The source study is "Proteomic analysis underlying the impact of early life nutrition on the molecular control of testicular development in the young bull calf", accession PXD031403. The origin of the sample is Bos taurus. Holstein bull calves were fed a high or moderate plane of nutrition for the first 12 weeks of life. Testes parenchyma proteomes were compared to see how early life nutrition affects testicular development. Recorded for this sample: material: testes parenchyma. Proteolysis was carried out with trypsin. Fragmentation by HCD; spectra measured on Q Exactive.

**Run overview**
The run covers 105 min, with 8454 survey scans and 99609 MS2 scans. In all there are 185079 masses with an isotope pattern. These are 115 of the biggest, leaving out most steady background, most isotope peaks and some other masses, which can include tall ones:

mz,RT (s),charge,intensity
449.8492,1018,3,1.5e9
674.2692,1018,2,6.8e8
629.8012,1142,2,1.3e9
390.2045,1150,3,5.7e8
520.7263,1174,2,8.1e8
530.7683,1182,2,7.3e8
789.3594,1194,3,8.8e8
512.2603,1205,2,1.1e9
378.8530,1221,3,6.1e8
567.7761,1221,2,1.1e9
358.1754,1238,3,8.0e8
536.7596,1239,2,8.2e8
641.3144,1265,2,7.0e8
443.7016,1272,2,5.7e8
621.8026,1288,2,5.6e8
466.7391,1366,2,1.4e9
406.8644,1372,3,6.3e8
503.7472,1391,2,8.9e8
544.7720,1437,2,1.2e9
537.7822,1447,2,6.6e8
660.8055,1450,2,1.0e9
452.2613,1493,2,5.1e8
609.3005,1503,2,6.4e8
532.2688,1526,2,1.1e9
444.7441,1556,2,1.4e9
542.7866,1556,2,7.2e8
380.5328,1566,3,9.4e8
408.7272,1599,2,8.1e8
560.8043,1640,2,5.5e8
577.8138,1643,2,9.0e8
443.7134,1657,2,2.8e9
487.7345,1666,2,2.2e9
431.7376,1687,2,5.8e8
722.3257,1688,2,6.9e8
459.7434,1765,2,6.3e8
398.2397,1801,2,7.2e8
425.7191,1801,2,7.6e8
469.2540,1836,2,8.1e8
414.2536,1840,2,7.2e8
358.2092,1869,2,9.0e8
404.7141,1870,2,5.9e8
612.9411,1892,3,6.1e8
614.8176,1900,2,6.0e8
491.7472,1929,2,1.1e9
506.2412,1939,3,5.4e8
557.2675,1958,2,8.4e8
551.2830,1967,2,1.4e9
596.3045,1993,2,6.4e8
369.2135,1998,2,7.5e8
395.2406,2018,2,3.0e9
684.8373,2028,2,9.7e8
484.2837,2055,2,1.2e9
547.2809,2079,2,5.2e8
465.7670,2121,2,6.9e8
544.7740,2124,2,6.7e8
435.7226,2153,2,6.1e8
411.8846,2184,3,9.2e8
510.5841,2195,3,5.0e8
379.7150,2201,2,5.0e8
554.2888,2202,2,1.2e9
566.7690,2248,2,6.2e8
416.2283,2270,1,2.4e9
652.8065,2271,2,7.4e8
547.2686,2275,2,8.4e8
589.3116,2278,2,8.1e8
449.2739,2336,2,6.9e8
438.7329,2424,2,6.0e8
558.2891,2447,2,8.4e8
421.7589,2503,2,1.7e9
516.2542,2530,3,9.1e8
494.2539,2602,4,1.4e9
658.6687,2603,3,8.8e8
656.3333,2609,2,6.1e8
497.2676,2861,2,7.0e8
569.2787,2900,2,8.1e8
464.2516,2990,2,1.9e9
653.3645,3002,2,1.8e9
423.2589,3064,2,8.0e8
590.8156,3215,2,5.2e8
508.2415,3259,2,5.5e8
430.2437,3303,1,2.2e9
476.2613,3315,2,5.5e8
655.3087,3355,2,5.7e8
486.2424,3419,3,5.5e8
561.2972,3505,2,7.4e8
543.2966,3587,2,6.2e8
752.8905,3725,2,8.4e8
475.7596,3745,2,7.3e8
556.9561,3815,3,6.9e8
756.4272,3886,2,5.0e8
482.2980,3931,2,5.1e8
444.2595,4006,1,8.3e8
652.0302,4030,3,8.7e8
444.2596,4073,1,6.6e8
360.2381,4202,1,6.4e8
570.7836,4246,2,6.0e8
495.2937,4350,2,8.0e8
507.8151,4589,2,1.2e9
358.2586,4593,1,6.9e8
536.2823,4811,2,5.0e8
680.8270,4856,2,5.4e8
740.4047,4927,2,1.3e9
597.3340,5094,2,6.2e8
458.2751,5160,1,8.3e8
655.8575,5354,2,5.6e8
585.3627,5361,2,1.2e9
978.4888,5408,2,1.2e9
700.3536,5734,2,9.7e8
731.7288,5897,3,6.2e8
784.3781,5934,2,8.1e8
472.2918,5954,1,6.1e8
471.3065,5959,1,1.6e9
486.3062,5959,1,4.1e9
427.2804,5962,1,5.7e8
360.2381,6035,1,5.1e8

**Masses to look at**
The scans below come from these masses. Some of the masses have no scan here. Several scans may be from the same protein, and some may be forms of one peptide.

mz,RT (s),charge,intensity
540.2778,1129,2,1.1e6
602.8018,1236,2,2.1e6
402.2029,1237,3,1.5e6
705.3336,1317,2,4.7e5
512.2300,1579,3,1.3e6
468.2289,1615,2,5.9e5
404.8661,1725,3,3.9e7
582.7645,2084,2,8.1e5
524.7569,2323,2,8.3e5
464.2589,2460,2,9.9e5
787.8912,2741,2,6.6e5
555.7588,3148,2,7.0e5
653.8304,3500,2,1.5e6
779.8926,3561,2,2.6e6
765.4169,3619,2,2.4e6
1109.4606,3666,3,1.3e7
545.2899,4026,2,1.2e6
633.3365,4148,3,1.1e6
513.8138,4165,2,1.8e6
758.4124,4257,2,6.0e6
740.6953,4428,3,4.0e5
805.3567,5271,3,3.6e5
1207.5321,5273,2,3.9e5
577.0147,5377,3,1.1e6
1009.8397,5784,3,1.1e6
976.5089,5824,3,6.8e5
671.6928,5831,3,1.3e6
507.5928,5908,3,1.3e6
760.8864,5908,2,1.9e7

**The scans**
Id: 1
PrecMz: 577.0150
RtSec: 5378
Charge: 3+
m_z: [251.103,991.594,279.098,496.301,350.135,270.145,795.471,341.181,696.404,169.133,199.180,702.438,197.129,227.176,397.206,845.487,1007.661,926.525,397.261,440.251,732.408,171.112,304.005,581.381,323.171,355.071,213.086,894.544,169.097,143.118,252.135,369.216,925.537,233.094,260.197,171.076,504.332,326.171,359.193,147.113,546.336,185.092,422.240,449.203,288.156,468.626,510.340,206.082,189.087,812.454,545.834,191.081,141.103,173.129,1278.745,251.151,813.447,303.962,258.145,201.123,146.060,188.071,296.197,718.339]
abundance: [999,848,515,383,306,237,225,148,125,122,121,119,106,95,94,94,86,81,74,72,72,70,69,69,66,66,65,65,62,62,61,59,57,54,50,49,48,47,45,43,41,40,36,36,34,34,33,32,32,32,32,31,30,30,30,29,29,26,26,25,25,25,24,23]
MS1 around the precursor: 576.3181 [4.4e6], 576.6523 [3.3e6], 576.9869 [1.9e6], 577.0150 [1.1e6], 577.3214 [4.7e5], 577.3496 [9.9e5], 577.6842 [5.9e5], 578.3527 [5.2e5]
Ions assigned: 147.113 (y1), 185.092 (a2), 213.086 (b2), 260.197 (y2), 326.171 (b3), 468.626 (y13(3+)), 504.332 (y9(2+)), 702.438 (y13(2+)), 1007.661 (y9)
First choice: DPLPALDPQAIKPILK (0.90)
Likely co-fragmented peptide: DYAVSTVPVVDALHLK, charge 3, m/z 576.32; its peaks: 279.098 (b2), 350.135 (b3), 449.203 (b4), 510.340 (y4), 581.381 (y5), 696.404 (y6), 795.471 (y7), 894.544 (y8), 991.594 (y9), 1278.745 (y12)

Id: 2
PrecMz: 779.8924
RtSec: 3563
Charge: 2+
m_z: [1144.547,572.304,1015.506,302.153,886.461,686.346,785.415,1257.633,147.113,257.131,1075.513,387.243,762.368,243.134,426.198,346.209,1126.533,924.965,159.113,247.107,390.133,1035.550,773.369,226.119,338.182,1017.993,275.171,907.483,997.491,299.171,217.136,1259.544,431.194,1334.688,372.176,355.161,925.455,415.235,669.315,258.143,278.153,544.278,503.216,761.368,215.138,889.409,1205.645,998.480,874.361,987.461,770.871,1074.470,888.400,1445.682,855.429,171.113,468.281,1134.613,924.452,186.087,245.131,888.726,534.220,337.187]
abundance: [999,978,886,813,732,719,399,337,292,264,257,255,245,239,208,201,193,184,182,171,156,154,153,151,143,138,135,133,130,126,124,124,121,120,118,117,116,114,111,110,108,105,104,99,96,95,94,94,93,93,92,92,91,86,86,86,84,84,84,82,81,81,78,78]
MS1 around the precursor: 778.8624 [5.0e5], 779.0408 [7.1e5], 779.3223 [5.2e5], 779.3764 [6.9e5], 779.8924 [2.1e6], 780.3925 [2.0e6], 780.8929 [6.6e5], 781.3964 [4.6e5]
Ions assigned: 147.113 (y1), 171.113 (b2), 215.138 (internal LE-CO), 217.136 (internal ML-CO), 243.134 (internal LE), 245.131 (internal ML), 258.143 (y2-NH3), 275.171 (y2), 302.153 (b3), 346.209 (y3), 372.176 (internal LEE), 387.243 (a4), 415.235 (b4), 426.198 (internal PEAQ), 431.194 (internal GMLE), 503.216 (internal MLEE), 544.278 (b5), 572.304 (y5), 669.315 (y6-NH3), 686.346 (y6), 785.415 (y7), 855.429 (b8-H2O), 886.461 (y8), 997.491 (y9-H2O), 998.480 (y9-NH3), 1015.506 (y9), 1126.533 (y10-H2O), 1144.547 (y10), 1257.633 (y11), 1445.682 (y13)
First choice: LGMLEETVNPEAQK (0.99)

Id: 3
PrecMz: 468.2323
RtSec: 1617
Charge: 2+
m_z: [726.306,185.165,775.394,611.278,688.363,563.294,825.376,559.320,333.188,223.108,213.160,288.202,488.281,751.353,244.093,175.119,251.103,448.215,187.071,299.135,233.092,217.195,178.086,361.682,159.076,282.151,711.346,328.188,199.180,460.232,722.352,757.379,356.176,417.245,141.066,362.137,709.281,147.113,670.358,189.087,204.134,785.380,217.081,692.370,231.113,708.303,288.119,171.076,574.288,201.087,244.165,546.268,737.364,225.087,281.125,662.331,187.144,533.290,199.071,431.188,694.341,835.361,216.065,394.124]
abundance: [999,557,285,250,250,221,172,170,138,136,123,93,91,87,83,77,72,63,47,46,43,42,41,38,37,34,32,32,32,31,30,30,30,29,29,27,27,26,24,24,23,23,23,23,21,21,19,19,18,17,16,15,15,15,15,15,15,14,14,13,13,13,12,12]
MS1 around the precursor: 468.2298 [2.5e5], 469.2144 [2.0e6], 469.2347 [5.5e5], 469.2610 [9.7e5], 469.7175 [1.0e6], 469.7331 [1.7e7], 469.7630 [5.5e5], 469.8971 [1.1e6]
Ions assigned: 159.076 (a2), 175.119 (y1), 187.071 (b2), 244.093 (b3), 417.245 (y3), 692.370 (y5)
First choice: EGGQFLER (0.85); else other (0.15)

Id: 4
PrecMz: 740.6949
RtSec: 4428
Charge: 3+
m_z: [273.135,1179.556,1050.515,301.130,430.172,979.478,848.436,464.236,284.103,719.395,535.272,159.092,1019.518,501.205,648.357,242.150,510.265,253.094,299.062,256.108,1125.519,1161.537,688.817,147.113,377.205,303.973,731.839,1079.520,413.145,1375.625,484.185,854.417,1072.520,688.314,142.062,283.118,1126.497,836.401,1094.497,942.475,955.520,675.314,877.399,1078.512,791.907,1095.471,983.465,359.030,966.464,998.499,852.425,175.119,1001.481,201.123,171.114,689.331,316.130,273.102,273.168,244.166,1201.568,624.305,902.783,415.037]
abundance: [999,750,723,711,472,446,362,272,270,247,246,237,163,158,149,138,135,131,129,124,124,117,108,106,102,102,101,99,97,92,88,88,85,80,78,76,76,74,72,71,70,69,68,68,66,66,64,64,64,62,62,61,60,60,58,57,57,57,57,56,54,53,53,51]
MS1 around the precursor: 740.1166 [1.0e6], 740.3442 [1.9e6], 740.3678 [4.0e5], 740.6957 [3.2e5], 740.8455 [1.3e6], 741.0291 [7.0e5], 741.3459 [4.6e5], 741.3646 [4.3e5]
Ions assigned: 147.113 (y1), 510.265 (y9(2+)), 624.305 (b5), 675.314 (y12-NH3(2+)), 836.401 (b7-H2O), 854.417 (b7), 955.520 (y9-CH4SO), 983.465 (b8-H2O), 1001.481 (b8), 1019.518 (y9), 1072.520 (b9), 1201.568 (b10)
First choice: MHILEETFAEPSLQATQM[Oxidation]K (0.90)
Likely co-fragmented peptide: NWEAMEALASTEK, charge 2, m/z 740.34; its peaks: 301.130 (b2), 377.205 (y3), 430.172 (b3), 464.236 (y4), 535.272 (y5), 648.357 (y6), 719.395 (y7), 848.436 (y8), 979.478 (y9), 1050.515 (y10), 1179.556 (y11)

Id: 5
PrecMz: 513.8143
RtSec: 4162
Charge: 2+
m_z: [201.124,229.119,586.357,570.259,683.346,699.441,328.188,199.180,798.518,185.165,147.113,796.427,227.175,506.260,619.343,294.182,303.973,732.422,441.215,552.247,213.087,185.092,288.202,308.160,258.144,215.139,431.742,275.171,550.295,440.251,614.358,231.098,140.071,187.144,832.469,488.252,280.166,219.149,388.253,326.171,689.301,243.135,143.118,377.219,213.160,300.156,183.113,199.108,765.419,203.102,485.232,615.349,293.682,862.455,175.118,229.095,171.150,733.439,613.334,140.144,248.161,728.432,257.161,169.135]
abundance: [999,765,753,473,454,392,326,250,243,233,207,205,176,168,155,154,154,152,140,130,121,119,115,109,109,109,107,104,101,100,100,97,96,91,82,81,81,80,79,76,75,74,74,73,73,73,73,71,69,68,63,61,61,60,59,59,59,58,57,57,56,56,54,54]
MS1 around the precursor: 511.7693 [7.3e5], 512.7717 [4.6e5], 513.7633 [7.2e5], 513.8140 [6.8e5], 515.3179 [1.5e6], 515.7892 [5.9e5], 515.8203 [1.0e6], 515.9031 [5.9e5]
Ions assigned: 147.113 (y1), 185.165 (internal LV-CO), 187.144 (internal TI-CO), 199.108 (internal PT), 201.124 (a2), 213.160 (internal LV), 215.139 (internal TI), 229.119 (b2), 257.161 (y2-H2O), 258.144 (y2-NH3), 275.171 (y2), 293.682 (y5(2+)), 328.188 (b3), 388.253 (y3), 440.251 (internal PTIQ), 586.357 (y5), 699.441 (y6)
First choice: DLVLPTIQK (0.99)
Likely co-fragmented peptide: ETLLEM[Oxidation]FK, charge 2, m/z 513.76; its peaks: 231.098 (b2), 294.182 (y2), 441.215 (y3), 570.259 (y4), 683.346 (y5), 796.427 (y6)

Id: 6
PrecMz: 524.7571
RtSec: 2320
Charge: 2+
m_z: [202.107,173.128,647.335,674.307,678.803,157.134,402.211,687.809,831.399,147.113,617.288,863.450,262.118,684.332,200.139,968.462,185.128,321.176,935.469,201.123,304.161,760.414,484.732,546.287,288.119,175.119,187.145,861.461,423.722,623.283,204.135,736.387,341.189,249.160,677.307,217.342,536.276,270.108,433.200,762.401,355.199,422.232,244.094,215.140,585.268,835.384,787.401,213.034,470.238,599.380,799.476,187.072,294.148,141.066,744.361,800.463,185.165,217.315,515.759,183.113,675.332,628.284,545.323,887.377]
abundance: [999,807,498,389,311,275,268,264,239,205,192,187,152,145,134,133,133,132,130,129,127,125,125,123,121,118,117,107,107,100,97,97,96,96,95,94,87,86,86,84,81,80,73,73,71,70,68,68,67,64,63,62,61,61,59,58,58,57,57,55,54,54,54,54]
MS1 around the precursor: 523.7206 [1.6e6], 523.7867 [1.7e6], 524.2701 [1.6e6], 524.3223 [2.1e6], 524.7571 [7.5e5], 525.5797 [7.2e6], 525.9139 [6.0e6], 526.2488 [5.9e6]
Ions assigned: 175.119 (y1), 262.118 (b3), 304.161 (y2), 433.200 (y3), 515.759 (p-H2O(2+)), 617.288 (y5), 674.307 (y6), 787.401 (y7)
First choice: GGFLGPSEER (0.90)
Likely co-fragmented peptide: SLENYHFVDEHGK, charge 3, m/z 525.58; its peaks: 147.113 (y1), 201.123 (b2), 204.135 (y2), 470.238 (y4), 684.332 (y6), 831.399 (y7), 968.462 (y8)

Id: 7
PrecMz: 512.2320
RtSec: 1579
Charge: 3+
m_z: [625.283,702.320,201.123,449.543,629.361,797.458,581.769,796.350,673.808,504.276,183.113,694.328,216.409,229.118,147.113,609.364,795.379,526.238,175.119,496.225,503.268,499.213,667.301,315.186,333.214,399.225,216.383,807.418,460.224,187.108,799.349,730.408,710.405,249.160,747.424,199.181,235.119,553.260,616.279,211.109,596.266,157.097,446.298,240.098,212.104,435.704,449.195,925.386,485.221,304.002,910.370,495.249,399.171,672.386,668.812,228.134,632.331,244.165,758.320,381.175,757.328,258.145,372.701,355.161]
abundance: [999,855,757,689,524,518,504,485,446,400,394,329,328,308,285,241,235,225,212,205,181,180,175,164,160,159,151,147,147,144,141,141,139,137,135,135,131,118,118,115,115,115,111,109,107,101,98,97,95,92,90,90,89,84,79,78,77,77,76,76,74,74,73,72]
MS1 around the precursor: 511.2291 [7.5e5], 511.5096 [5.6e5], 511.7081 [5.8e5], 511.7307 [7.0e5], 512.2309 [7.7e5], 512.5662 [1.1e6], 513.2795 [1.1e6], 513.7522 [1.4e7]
Ions assigned: 175.119 (y1), 449.543 (y12(3+)), 460.224 (y7(2+)), 553.260 (y9(2+)), 581.769 (y10(2+)), 616.279 (y11-H2O(2+)), 625.283 (y11(2+)), 673.808 (y12(2+)), 702.320 (y13(2+))
First choice: MGPSGGEGLEC[Carbamidomethyl]ERR (0.99)
Likely co-fragmented peptide: PHQYPALTPEQKK, charge 3, m/z 512.94; its peaks: 147.113 (y1), 235.119 (b2), 526.238 (b4), 629.361 (y5), 694.328 (b6), 730.408 (y6), 807.418 (b7)

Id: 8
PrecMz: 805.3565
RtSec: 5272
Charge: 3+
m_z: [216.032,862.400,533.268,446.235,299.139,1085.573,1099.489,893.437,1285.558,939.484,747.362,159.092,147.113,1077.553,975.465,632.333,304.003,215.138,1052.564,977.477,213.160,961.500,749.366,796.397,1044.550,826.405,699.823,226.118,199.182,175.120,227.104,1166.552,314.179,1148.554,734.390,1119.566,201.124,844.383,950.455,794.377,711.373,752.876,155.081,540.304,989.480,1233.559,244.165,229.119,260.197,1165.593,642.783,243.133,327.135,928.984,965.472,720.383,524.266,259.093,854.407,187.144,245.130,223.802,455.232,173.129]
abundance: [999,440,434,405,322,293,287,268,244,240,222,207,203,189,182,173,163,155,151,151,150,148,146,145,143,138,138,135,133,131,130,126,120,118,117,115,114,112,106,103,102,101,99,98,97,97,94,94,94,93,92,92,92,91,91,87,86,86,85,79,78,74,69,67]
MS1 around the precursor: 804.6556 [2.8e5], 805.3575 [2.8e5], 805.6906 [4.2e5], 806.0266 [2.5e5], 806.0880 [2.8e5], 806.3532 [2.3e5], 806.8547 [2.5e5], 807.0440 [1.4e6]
Ions assigned: 175.120 (y1), 446.235 (y4), 533.268 (y5), 632.333 (y6), 747.362 (y7), 844.383 (y8-H2O), 862.400 (y8), 975.465 (y9), 1233.559 (y11)
First choice: EDEFSTPFEVEEIDDVSPSSR (0.90)

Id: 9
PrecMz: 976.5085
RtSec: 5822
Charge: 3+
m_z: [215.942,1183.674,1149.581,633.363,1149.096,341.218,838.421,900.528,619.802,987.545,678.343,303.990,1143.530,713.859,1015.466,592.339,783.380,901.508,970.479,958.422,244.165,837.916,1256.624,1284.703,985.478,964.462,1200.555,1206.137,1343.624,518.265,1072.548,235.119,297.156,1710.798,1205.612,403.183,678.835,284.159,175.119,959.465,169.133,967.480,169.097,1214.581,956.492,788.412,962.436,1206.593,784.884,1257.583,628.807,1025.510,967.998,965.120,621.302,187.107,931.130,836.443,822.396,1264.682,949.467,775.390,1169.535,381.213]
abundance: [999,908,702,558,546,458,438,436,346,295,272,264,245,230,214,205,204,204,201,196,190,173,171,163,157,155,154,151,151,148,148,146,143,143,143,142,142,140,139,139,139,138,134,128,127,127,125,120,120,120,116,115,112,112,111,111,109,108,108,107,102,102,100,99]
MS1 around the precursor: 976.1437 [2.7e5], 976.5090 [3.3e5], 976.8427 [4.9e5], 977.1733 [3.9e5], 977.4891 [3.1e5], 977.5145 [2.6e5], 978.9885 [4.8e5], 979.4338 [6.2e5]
Ions assigned: 169.097 (b2-H2O), 187.107 (b2), 284.159 (internal SPV), 297.156 (internal PAQ), 381.213 (internal PSPV), 403.183 (b4), 592.339 (y11(2+)), 633.363 (y5), 783.380 (b8), 900.528 (y8), 967.480 (b10-H2O), 985.478 (b10), 987.545 (y9), 1183.674 (y11), 1200.555 (b12), 1206.137 (y23-NH3(2+)), 1284.703 (y12)
First choice: VSESPSPVTTNTPAQFTPVSPAVPEFLK (0.90)

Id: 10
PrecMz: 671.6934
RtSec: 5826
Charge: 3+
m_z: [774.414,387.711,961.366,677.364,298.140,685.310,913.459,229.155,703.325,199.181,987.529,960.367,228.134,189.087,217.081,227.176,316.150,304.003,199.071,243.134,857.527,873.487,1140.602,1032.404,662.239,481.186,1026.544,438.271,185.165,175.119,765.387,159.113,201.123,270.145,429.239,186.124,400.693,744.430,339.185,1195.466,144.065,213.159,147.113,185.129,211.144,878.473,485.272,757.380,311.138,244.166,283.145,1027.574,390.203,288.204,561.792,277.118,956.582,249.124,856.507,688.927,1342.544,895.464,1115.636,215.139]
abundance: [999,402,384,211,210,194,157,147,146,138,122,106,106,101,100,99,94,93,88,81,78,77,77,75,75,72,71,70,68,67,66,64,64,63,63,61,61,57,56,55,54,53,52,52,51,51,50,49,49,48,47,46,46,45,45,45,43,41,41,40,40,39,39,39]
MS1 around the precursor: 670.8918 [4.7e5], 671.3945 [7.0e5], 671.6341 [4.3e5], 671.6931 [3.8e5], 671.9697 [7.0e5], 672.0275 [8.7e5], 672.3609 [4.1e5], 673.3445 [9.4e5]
Ions assigned: 175.119 (y1), 189.087 (internal TS), 199.181 (internal LL-CO), 211.144 (internal PL), 215.139 (internal EL-CO), 227.176 (internal LL), 228.134 (internal LN), 243.134 (internal EL), 339.185 (y5(2+)), 387.711 (y6(2+)), 400.693 (b7(2+)), 438.271 (internal PLLN), 561.792 (b10-H2O(2+)), 677.364 (y5), 685.310 (b6-H2O), 703.325 (b6), 757.380 (y6-NH3), 774.414 (y6), 873.487 (y7), 895.464 (b8-H2O), 913.459 (b8), 987.529 (y8), 1026.544 (b9), 1140.602 (b10)
First choice: MFHTSVPLLNVPPELYR (0.99)

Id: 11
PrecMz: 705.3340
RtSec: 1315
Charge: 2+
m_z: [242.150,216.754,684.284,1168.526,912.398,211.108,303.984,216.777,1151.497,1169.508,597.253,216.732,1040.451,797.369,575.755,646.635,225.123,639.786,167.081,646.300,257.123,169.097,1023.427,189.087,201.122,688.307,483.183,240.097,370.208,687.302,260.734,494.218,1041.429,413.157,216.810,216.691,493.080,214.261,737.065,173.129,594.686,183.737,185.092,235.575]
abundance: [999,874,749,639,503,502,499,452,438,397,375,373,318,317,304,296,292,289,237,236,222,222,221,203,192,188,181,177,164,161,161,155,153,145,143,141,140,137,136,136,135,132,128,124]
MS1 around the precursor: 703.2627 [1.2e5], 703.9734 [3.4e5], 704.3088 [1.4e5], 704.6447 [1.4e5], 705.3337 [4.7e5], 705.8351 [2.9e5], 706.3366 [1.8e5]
Ions assigned: 173.129 (internal LS-CO), 201.122 (internal LS), 225.123 (b2-NH3), 242.150 (b2), 257.123 (internal QQ), 370.208 (b3), 575.755 (y10-H2O(2+)), 597.253 (y5), 639.786 (y11-H2O(2+)), 684.284 (y6), 797.369 (y7), 912.398 (y8), 1023.427 (y9-NH3), 1040.451 (y9), 1151.497 (y10-NH3), 1168.526 (y10)
First choice: LQQQDLSSEM[Oxidation]SK (0.99)

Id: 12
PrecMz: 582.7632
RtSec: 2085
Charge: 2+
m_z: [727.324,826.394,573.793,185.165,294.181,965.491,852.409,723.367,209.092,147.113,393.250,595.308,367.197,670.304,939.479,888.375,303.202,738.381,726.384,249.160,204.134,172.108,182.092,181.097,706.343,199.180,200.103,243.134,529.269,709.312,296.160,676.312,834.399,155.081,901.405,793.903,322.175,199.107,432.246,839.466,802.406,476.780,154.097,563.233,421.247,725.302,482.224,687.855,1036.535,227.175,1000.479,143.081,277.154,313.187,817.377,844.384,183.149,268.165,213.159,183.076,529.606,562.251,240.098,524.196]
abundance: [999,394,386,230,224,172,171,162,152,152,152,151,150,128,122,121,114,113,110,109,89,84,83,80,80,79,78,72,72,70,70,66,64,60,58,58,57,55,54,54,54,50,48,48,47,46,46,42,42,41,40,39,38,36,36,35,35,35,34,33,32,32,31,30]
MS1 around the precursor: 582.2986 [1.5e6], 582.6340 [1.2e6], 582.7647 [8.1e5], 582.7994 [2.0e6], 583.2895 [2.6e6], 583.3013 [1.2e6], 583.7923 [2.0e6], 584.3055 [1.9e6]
Ions assigned: 147.113 (y1), 249.160 (a2), 277.154 (b2), 562.251 (y5), 725.302 (y6), 888.375 (y7)
First choice: IYYYNADDK (0.90)
Likely co-fragmented peptide: QALEQYEGVK, charge 2, m/z 582.80; its peaks: 200.103 (b2), 303.202 (y3), 313.187 (b3), 432.246 (y4), 595.308 (y5), 723.367 (y6), 852.409 (y7), 965.491 (y8), 1036.535 (y9)

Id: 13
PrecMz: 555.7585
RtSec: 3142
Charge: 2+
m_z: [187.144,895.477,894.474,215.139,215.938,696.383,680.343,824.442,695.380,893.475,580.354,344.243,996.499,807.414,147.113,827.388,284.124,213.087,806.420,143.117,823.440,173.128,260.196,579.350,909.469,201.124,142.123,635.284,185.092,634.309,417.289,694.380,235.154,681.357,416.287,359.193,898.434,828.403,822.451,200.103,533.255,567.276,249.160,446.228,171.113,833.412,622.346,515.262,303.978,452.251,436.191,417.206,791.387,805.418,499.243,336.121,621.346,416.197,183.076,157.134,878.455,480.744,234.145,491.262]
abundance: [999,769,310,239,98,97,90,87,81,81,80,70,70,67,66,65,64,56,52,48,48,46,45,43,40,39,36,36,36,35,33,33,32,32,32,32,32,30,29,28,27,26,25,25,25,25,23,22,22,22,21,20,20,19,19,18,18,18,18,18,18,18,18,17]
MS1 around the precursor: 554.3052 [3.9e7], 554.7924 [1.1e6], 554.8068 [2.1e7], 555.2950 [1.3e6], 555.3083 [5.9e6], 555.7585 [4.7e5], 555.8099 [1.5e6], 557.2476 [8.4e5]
Ions assigned: 147.113 (y1), 185.092 (a2), 213.087 (b2), 284.124 (b3), 359.193 (y3), 446.228 (y4), 533.255 (y5), 827.388 (y7), 898.434 (y8)
First choice: DPAFFSSPDK (0.90)
Likely co-fragmented peptide: TIAQDYGVLK, charge 2, m/z 554.31; its peaks: 215.139 (b2), 260.196 (y2), 416.287 (y4), 579.350 (y5), 694.380 (y6), 893.475 (y8)

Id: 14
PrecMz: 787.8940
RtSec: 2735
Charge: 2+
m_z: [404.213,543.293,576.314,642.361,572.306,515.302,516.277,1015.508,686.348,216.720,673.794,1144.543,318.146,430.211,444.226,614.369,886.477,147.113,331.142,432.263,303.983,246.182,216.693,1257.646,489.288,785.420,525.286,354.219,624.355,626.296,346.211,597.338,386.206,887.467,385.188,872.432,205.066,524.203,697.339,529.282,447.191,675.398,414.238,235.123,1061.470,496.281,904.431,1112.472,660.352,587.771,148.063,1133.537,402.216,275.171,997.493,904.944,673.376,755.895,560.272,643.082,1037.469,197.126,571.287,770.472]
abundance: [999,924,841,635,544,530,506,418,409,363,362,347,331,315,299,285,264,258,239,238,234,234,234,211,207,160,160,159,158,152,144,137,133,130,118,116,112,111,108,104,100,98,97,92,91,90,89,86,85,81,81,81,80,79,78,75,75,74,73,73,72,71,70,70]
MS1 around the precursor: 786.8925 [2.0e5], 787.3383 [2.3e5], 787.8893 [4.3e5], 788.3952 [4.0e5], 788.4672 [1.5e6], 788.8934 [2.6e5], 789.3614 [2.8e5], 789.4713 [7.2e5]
Against scan 2, the neutral mass is about 16.00 Da heavier. Shared peaks include scan 2's y3, y5, y6, y7, y8, y9, y10 and y11. Shifted by that mass: that scan's b5 to 560.272.
Ions assigned: 147.113 (y1), 275.171 (y2), 318.146 (b3), 346.211 (y3), 447.191 (internal GM[Oxidation]LE), 496.281 (b5-CH4SO), 560.272 (b5), 572.306 (y5), 686.348 (y6), 755.895 (p-CH4SO(2+)), 785.420 (y7), 886.477 (y8), 997.493 (y9-H2O), 1015.508 (y9), 1144.543 (y10), 1257.646 (y11)
First choice: LGM[Oxidation]LEETVNPEAQK (0.99)

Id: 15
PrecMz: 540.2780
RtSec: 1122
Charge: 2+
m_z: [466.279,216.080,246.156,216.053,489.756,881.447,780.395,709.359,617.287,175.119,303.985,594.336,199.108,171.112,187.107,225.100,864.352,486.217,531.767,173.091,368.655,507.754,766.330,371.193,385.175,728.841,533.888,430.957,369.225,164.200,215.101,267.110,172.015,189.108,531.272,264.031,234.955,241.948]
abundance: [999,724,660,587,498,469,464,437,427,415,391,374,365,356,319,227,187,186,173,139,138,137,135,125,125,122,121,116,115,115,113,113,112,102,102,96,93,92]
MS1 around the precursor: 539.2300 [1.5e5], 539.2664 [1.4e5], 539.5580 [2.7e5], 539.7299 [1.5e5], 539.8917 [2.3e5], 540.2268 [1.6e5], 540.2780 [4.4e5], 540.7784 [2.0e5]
Ions assigned: 171.112 (a2), 173.091 (internal TA), 175.119 (y1), 199.108 (b2), 369.225 (y3), 371.193 (b4), 466.279 (y4), 486.217 (b5), 489.756 (y9(2+)), 531.272 (p-H2O(2+)), 531.767 (p-NH3(2+)), 594.336 (y5), 709.359 (y6), 780.395 (y7), 881.447 (y8)
First choice: TPTADQPPPR (0.99)

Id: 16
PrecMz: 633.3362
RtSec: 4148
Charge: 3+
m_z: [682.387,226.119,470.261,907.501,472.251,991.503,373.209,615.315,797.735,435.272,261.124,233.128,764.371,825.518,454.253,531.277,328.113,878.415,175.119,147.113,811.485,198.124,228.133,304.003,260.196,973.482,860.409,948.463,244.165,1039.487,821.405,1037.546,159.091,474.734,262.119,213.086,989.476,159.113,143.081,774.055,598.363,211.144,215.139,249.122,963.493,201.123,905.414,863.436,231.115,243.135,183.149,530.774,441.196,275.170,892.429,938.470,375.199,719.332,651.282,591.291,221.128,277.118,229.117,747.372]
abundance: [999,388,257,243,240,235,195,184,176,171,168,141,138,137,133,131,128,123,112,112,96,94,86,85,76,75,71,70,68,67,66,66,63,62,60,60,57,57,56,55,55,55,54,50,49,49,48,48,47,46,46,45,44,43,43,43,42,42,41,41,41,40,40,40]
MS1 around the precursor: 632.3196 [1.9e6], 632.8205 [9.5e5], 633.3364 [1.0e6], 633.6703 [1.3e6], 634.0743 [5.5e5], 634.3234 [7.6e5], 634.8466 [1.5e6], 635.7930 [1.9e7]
Ions assigned: 159.091 (immonium W), 175.119 (y1), 228.133 (b2), 375.199 (y3), 454.253 (y8(2+)), 472.251 (y4), 591.291 (b5), 682.387 (y6), 764.371 (internal PHETWL), 860.409 (b7-H2O), 878.415 (b7), 907.501 (y8), 973.482 (b8-H2O), 991.503 (b8)
First choice: VQPHETWLPQPLPAER (0.99)

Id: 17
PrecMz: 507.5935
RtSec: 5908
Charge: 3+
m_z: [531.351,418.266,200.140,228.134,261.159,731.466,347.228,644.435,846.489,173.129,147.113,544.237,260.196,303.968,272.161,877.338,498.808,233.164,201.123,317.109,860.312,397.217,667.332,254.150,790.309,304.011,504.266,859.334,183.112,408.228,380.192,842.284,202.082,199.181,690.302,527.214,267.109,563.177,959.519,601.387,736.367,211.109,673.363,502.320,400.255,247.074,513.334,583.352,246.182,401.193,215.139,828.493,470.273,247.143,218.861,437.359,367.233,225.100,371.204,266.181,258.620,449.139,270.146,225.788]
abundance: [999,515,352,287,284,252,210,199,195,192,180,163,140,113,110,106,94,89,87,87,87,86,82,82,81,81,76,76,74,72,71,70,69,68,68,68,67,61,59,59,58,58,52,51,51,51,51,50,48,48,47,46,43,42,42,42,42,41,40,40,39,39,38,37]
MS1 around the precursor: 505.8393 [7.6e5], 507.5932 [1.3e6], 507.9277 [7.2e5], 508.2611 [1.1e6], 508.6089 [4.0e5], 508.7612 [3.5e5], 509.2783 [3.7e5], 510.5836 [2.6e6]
Ions assigned: 147.113 (y1), 200.140 (a2), 201.123 (y4-NH3(2+)), 202.082 (internal NS), 211.109 (b2-NH3), 228.134 (b2), 247.074 (internal DM), 254.150 (internal LAS-H2O), 260.196 (y2), 266.181 (y5(2+)), 272.161 (internal LAS), 317.109 (internal NSD), 347.228 (y3), 400.255 (y4-H2O), 418.266 (y4), 513.334 (y5-H2O), 527.214 (b5-NH3), 531.351 (y5), 544.237 (b5), 644.435 (y6), 731.466 (y7), 790.309 (b7), 828.493 (y8-H2O), 846.489 (y8), 859.334 (b8-H2O), 860.312 (b8-NH3), 877.338 (b8), 959.519 (y9-H2O)
First choice: NLNSDMDSILASLK (0.99)

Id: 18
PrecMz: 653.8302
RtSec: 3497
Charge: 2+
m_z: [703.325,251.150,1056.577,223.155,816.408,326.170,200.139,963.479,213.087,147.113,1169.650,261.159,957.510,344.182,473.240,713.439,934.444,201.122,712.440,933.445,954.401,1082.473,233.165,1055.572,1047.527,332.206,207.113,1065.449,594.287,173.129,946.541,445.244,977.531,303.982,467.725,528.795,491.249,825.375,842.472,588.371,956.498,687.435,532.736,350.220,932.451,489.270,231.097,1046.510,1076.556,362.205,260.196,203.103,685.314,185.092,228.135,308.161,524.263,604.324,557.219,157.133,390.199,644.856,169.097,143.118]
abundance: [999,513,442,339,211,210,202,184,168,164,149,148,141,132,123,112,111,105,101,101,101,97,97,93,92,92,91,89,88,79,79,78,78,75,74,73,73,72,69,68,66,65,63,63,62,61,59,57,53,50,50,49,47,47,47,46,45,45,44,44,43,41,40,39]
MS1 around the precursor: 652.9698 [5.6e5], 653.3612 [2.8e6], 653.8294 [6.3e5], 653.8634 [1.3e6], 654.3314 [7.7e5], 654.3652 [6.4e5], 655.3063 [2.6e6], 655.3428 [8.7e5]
Ions assigned: 147.113 (y1), 203.103 (a2), 213.087 (b2-H2O), 231.097 (b2), 326.170 (b3-H2O), 344.182 (b3), 362.205 (internal TLF), 390.199 (y3), 445.244 (internal FIPS), 473.240 (b4-H2O), 491.249 (b4), 557.219 (internal PSENE), 685.314 (y6-H2O), 703.325 (y6), 816.408 (y7), 963.479 (y8), 1076.556 (y9)
First choice: ETLFIPSENEK (0.99)
Likely co-fragmented peptide: HLVDEPQNLIK, charge 2, m/z 653.36; its peaks: 251.150 (b2), 260.196 (y2), 350.220 (b3), 594.287 (b5), 712.440 (y6), 933.445 (b8), 956.498 (y8), 1055.572 (y9)

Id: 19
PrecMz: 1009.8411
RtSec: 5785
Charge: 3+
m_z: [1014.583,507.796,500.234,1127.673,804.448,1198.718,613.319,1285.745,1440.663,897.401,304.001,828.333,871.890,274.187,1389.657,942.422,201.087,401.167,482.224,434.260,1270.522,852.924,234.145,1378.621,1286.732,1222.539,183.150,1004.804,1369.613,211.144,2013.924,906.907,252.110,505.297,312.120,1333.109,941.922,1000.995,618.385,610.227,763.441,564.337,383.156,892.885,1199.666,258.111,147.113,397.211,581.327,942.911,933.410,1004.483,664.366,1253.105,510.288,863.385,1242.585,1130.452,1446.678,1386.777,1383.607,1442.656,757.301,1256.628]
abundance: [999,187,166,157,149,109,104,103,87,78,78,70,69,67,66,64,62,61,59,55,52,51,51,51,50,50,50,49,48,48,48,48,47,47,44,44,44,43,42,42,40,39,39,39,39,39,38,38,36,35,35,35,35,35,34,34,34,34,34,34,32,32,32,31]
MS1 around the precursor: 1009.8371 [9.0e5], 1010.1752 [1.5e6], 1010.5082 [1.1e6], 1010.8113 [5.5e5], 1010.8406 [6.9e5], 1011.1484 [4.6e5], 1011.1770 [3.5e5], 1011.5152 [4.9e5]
Ions assigned: none
First choice: unassigned

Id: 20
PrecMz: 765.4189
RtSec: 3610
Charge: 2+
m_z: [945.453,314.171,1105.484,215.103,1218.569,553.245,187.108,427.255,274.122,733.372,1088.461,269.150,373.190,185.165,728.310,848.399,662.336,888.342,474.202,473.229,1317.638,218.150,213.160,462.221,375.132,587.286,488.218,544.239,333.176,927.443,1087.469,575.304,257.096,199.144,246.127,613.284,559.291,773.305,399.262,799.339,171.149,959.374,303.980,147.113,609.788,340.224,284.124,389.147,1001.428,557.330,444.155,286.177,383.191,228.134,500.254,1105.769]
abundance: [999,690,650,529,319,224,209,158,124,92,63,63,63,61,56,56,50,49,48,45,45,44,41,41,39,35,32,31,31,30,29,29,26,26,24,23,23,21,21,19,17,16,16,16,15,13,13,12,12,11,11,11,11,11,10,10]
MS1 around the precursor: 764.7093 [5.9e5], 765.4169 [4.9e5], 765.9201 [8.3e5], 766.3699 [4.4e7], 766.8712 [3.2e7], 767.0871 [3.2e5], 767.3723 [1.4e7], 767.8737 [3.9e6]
Ions assigned: 147.113 (y1), 171.149 (a2), 199.144 (b2), 557.330 (y5)
First choice: VVLNTEVM[Oxidation]APEAIK (0.60); else other (0.40)
Likely co-fragmented peptide: DVVIC[Carbamidomethyl]PDASLEDAK, charge 2, m/z 766.37; its peaks: 215.103 (b2), 218.150 (y2), 314.171 (b3), 333.176 (y3), 427.255 (b4), 462.221 (y4), 575.304 (y5), 587.286 (b5), 662.336 (y6), 733.372 (y7), 848.399 (y8), 945.453 (y9), 1105.484 (y10), 1218.569 (y11), 1317.638 (y12)

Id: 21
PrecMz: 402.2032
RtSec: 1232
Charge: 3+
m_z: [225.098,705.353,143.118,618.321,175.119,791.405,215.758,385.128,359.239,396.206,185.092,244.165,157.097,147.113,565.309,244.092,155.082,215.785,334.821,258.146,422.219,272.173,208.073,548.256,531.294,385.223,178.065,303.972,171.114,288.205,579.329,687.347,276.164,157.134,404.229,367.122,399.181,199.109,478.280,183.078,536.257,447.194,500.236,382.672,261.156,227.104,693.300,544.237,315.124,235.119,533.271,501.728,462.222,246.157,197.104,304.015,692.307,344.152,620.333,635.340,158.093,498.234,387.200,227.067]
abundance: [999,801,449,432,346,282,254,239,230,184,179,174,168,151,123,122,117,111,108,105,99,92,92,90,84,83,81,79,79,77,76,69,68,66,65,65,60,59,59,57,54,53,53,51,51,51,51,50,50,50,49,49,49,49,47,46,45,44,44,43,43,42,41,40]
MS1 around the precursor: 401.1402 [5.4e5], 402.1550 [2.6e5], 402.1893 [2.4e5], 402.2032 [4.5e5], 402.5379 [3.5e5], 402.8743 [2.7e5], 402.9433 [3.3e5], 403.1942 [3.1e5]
Ions assigned: 143.118 (a2), 147.113 (y1), 171.114 (b2), 244.165 (y2), 258.146 (a3), 387.200 (y7-H2O(2+)), 396.206 (y7(2+)), 478.280 (y4), 565.309 (y5), 791.405 (y7)
First choice: GLDQPESPHPK (0.99)

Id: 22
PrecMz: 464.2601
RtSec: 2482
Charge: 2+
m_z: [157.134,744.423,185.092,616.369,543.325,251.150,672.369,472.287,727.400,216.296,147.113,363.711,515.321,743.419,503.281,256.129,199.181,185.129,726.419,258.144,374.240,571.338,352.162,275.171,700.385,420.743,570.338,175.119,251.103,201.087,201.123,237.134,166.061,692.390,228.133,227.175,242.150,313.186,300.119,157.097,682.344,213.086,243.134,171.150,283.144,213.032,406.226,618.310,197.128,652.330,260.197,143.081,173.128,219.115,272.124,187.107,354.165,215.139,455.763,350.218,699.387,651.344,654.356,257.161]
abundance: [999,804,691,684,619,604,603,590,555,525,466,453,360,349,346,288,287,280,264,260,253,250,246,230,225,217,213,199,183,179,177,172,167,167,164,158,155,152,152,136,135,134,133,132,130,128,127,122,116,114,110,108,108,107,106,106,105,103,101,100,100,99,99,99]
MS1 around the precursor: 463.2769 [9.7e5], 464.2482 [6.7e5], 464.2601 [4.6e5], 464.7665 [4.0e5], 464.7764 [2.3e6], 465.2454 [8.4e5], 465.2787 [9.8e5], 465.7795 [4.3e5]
Ions assigned: 147.113 (y1), 157.097 (a2), 185.092 (b2), 201.123 (y2-NH3), 272.124 (a3), 300.119 (b3), 420.743 (y8(2+)), 515.321 (y5), 743.419 (y7)
First choice: SPDIPLSAK (0.95)

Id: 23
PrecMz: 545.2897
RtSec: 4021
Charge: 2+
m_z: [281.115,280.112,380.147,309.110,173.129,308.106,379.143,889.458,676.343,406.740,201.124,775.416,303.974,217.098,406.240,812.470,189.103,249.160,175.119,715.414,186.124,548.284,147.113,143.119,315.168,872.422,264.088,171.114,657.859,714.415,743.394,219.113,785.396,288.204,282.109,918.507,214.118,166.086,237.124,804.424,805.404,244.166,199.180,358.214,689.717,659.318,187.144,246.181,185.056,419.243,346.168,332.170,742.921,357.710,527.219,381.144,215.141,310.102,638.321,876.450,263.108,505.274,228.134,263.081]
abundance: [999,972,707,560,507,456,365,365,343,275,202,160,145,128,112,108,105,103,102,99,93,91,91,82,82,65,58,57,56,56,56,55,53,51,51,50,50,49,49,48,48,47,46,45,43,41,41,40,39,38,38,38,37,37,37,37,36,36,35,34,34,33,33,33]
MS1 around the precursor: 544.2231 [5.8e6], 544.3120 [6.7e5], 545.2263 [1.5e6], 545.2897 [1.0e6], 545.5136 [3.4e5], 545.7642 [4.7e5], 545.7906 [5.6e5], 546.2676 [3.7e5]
Ions assigned: 173.129 (a2), 175.119 (y1), 201.124 (b2), 288.204 (y2), 315.168 (b3), 419.243 (y3), 548.284 (y4), 659.318 (y5-NH3), 676.343 (y5), 775.416 (y6), 889.458 (y7)
First choice: SLNVQEMLR (0.99)

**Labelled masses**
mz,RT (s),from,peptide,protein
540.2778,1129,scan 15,TPTADQPPPR,MRTFB
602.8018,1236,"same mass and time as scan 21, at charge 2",GLDQPESPHPK,GTF3C2
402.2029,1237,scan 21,GLDQPESPHPK,GTF3C2
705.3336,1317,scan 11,LQQQDLSSEM[Oxidation]SK,GTF3C2
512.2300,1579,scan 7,MGPSGGEGLEC[Carbamidomethyl]ERR,LASP1
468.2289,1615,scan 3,EGGQFLER,PSD3
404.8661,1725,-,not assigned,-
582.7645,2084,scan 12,IYYYNADDK,PRPF40B
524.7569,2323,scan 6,GGFLGPSEER,AGTRAP
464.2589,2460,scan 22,SPDIPLSAK,PSD3
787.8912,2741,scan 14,LGM[Oxidation]LEETVNPEAQK,CYP11A1
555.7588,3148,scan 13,DPAFFSSPDK,CYP11A1
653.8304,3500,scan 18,ETLFIPSENEK,NGLY1
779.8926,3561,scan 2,LGMLEETVNPEAQK,CYP11A1
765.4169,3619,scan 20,VVLNTEVM[Oxidation]APEAIK (uncertain),"CYP11A1, if the peptide is right"
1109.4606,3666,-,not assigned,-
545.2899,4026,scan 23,SLNVQEMLR,CYP11A1
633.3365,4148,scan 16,VQPHETWLPQPLPAER,SNX15
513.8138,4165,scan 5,DLVLPTIQK,GCN1
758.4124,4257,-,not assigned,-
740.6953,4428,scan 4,MHILEETFAEPSLQATQM[Oxidation]K,MRTFB
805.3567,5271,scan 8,EDEFSTPFEVEEIDDVSPSSR,SYNM
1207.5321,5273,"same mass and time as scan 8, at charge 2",EDEFSTPFEVEEIDDVSPSSR,SYNM
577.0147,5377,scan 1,DPLPALDPQAIKPILK,GCN1
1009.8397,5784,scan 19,not assigned,-
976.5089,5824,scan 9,VSESPSPVTTNTPAQFTPVSPAVPEFLK,MRTFB
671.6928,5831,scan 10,MFHTSVPLLNVPPELYR,CYP11A1
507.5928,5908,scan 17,NLNSDMDSILASLK,HADHA
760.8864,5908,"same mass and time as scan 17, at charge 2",NLNSDMDSILASLK,HADHA

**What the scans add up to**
- Scans 1 and 5: 2 peptides of Stalled ribosome sensor GCN1 (GCN1, A0A3Q1N191). These scans cover residues 274-282 and 2594-2609 of its 2685 residues.
- Scans 2, 10, 13, 14 and 23: 4 peptides of Cholesterol side-chain cleavage enzyme, mitochondrial (CYP11A1, P00189). These scans cover residues 219-232, 240-256, 344-352 and 424-433 of its 520 residues. Scan 20 may belong here too.
- Scans 3 and 22: 2 peptides of Pleckstrin and Sec7 domain containing 3 (PSD3, A0AAA9SYK3). These scans cover residues 289-297 and 558-565 of its 1117 residues.
- Scans 4, 9 and 15: 3 peptides of Myocardin related transcription factor B (MRTFB, A0A3Q1MAN2). These scans cover residues 134-152 and 238-275 of its 1099 residues.
- Scans 11 and 21: 2 peptides of General transcription factor 3C polypeptide 2 (GTF3C2, F1MEI8). These scans cover residues 79-90 and 159-169 of its 909 residues.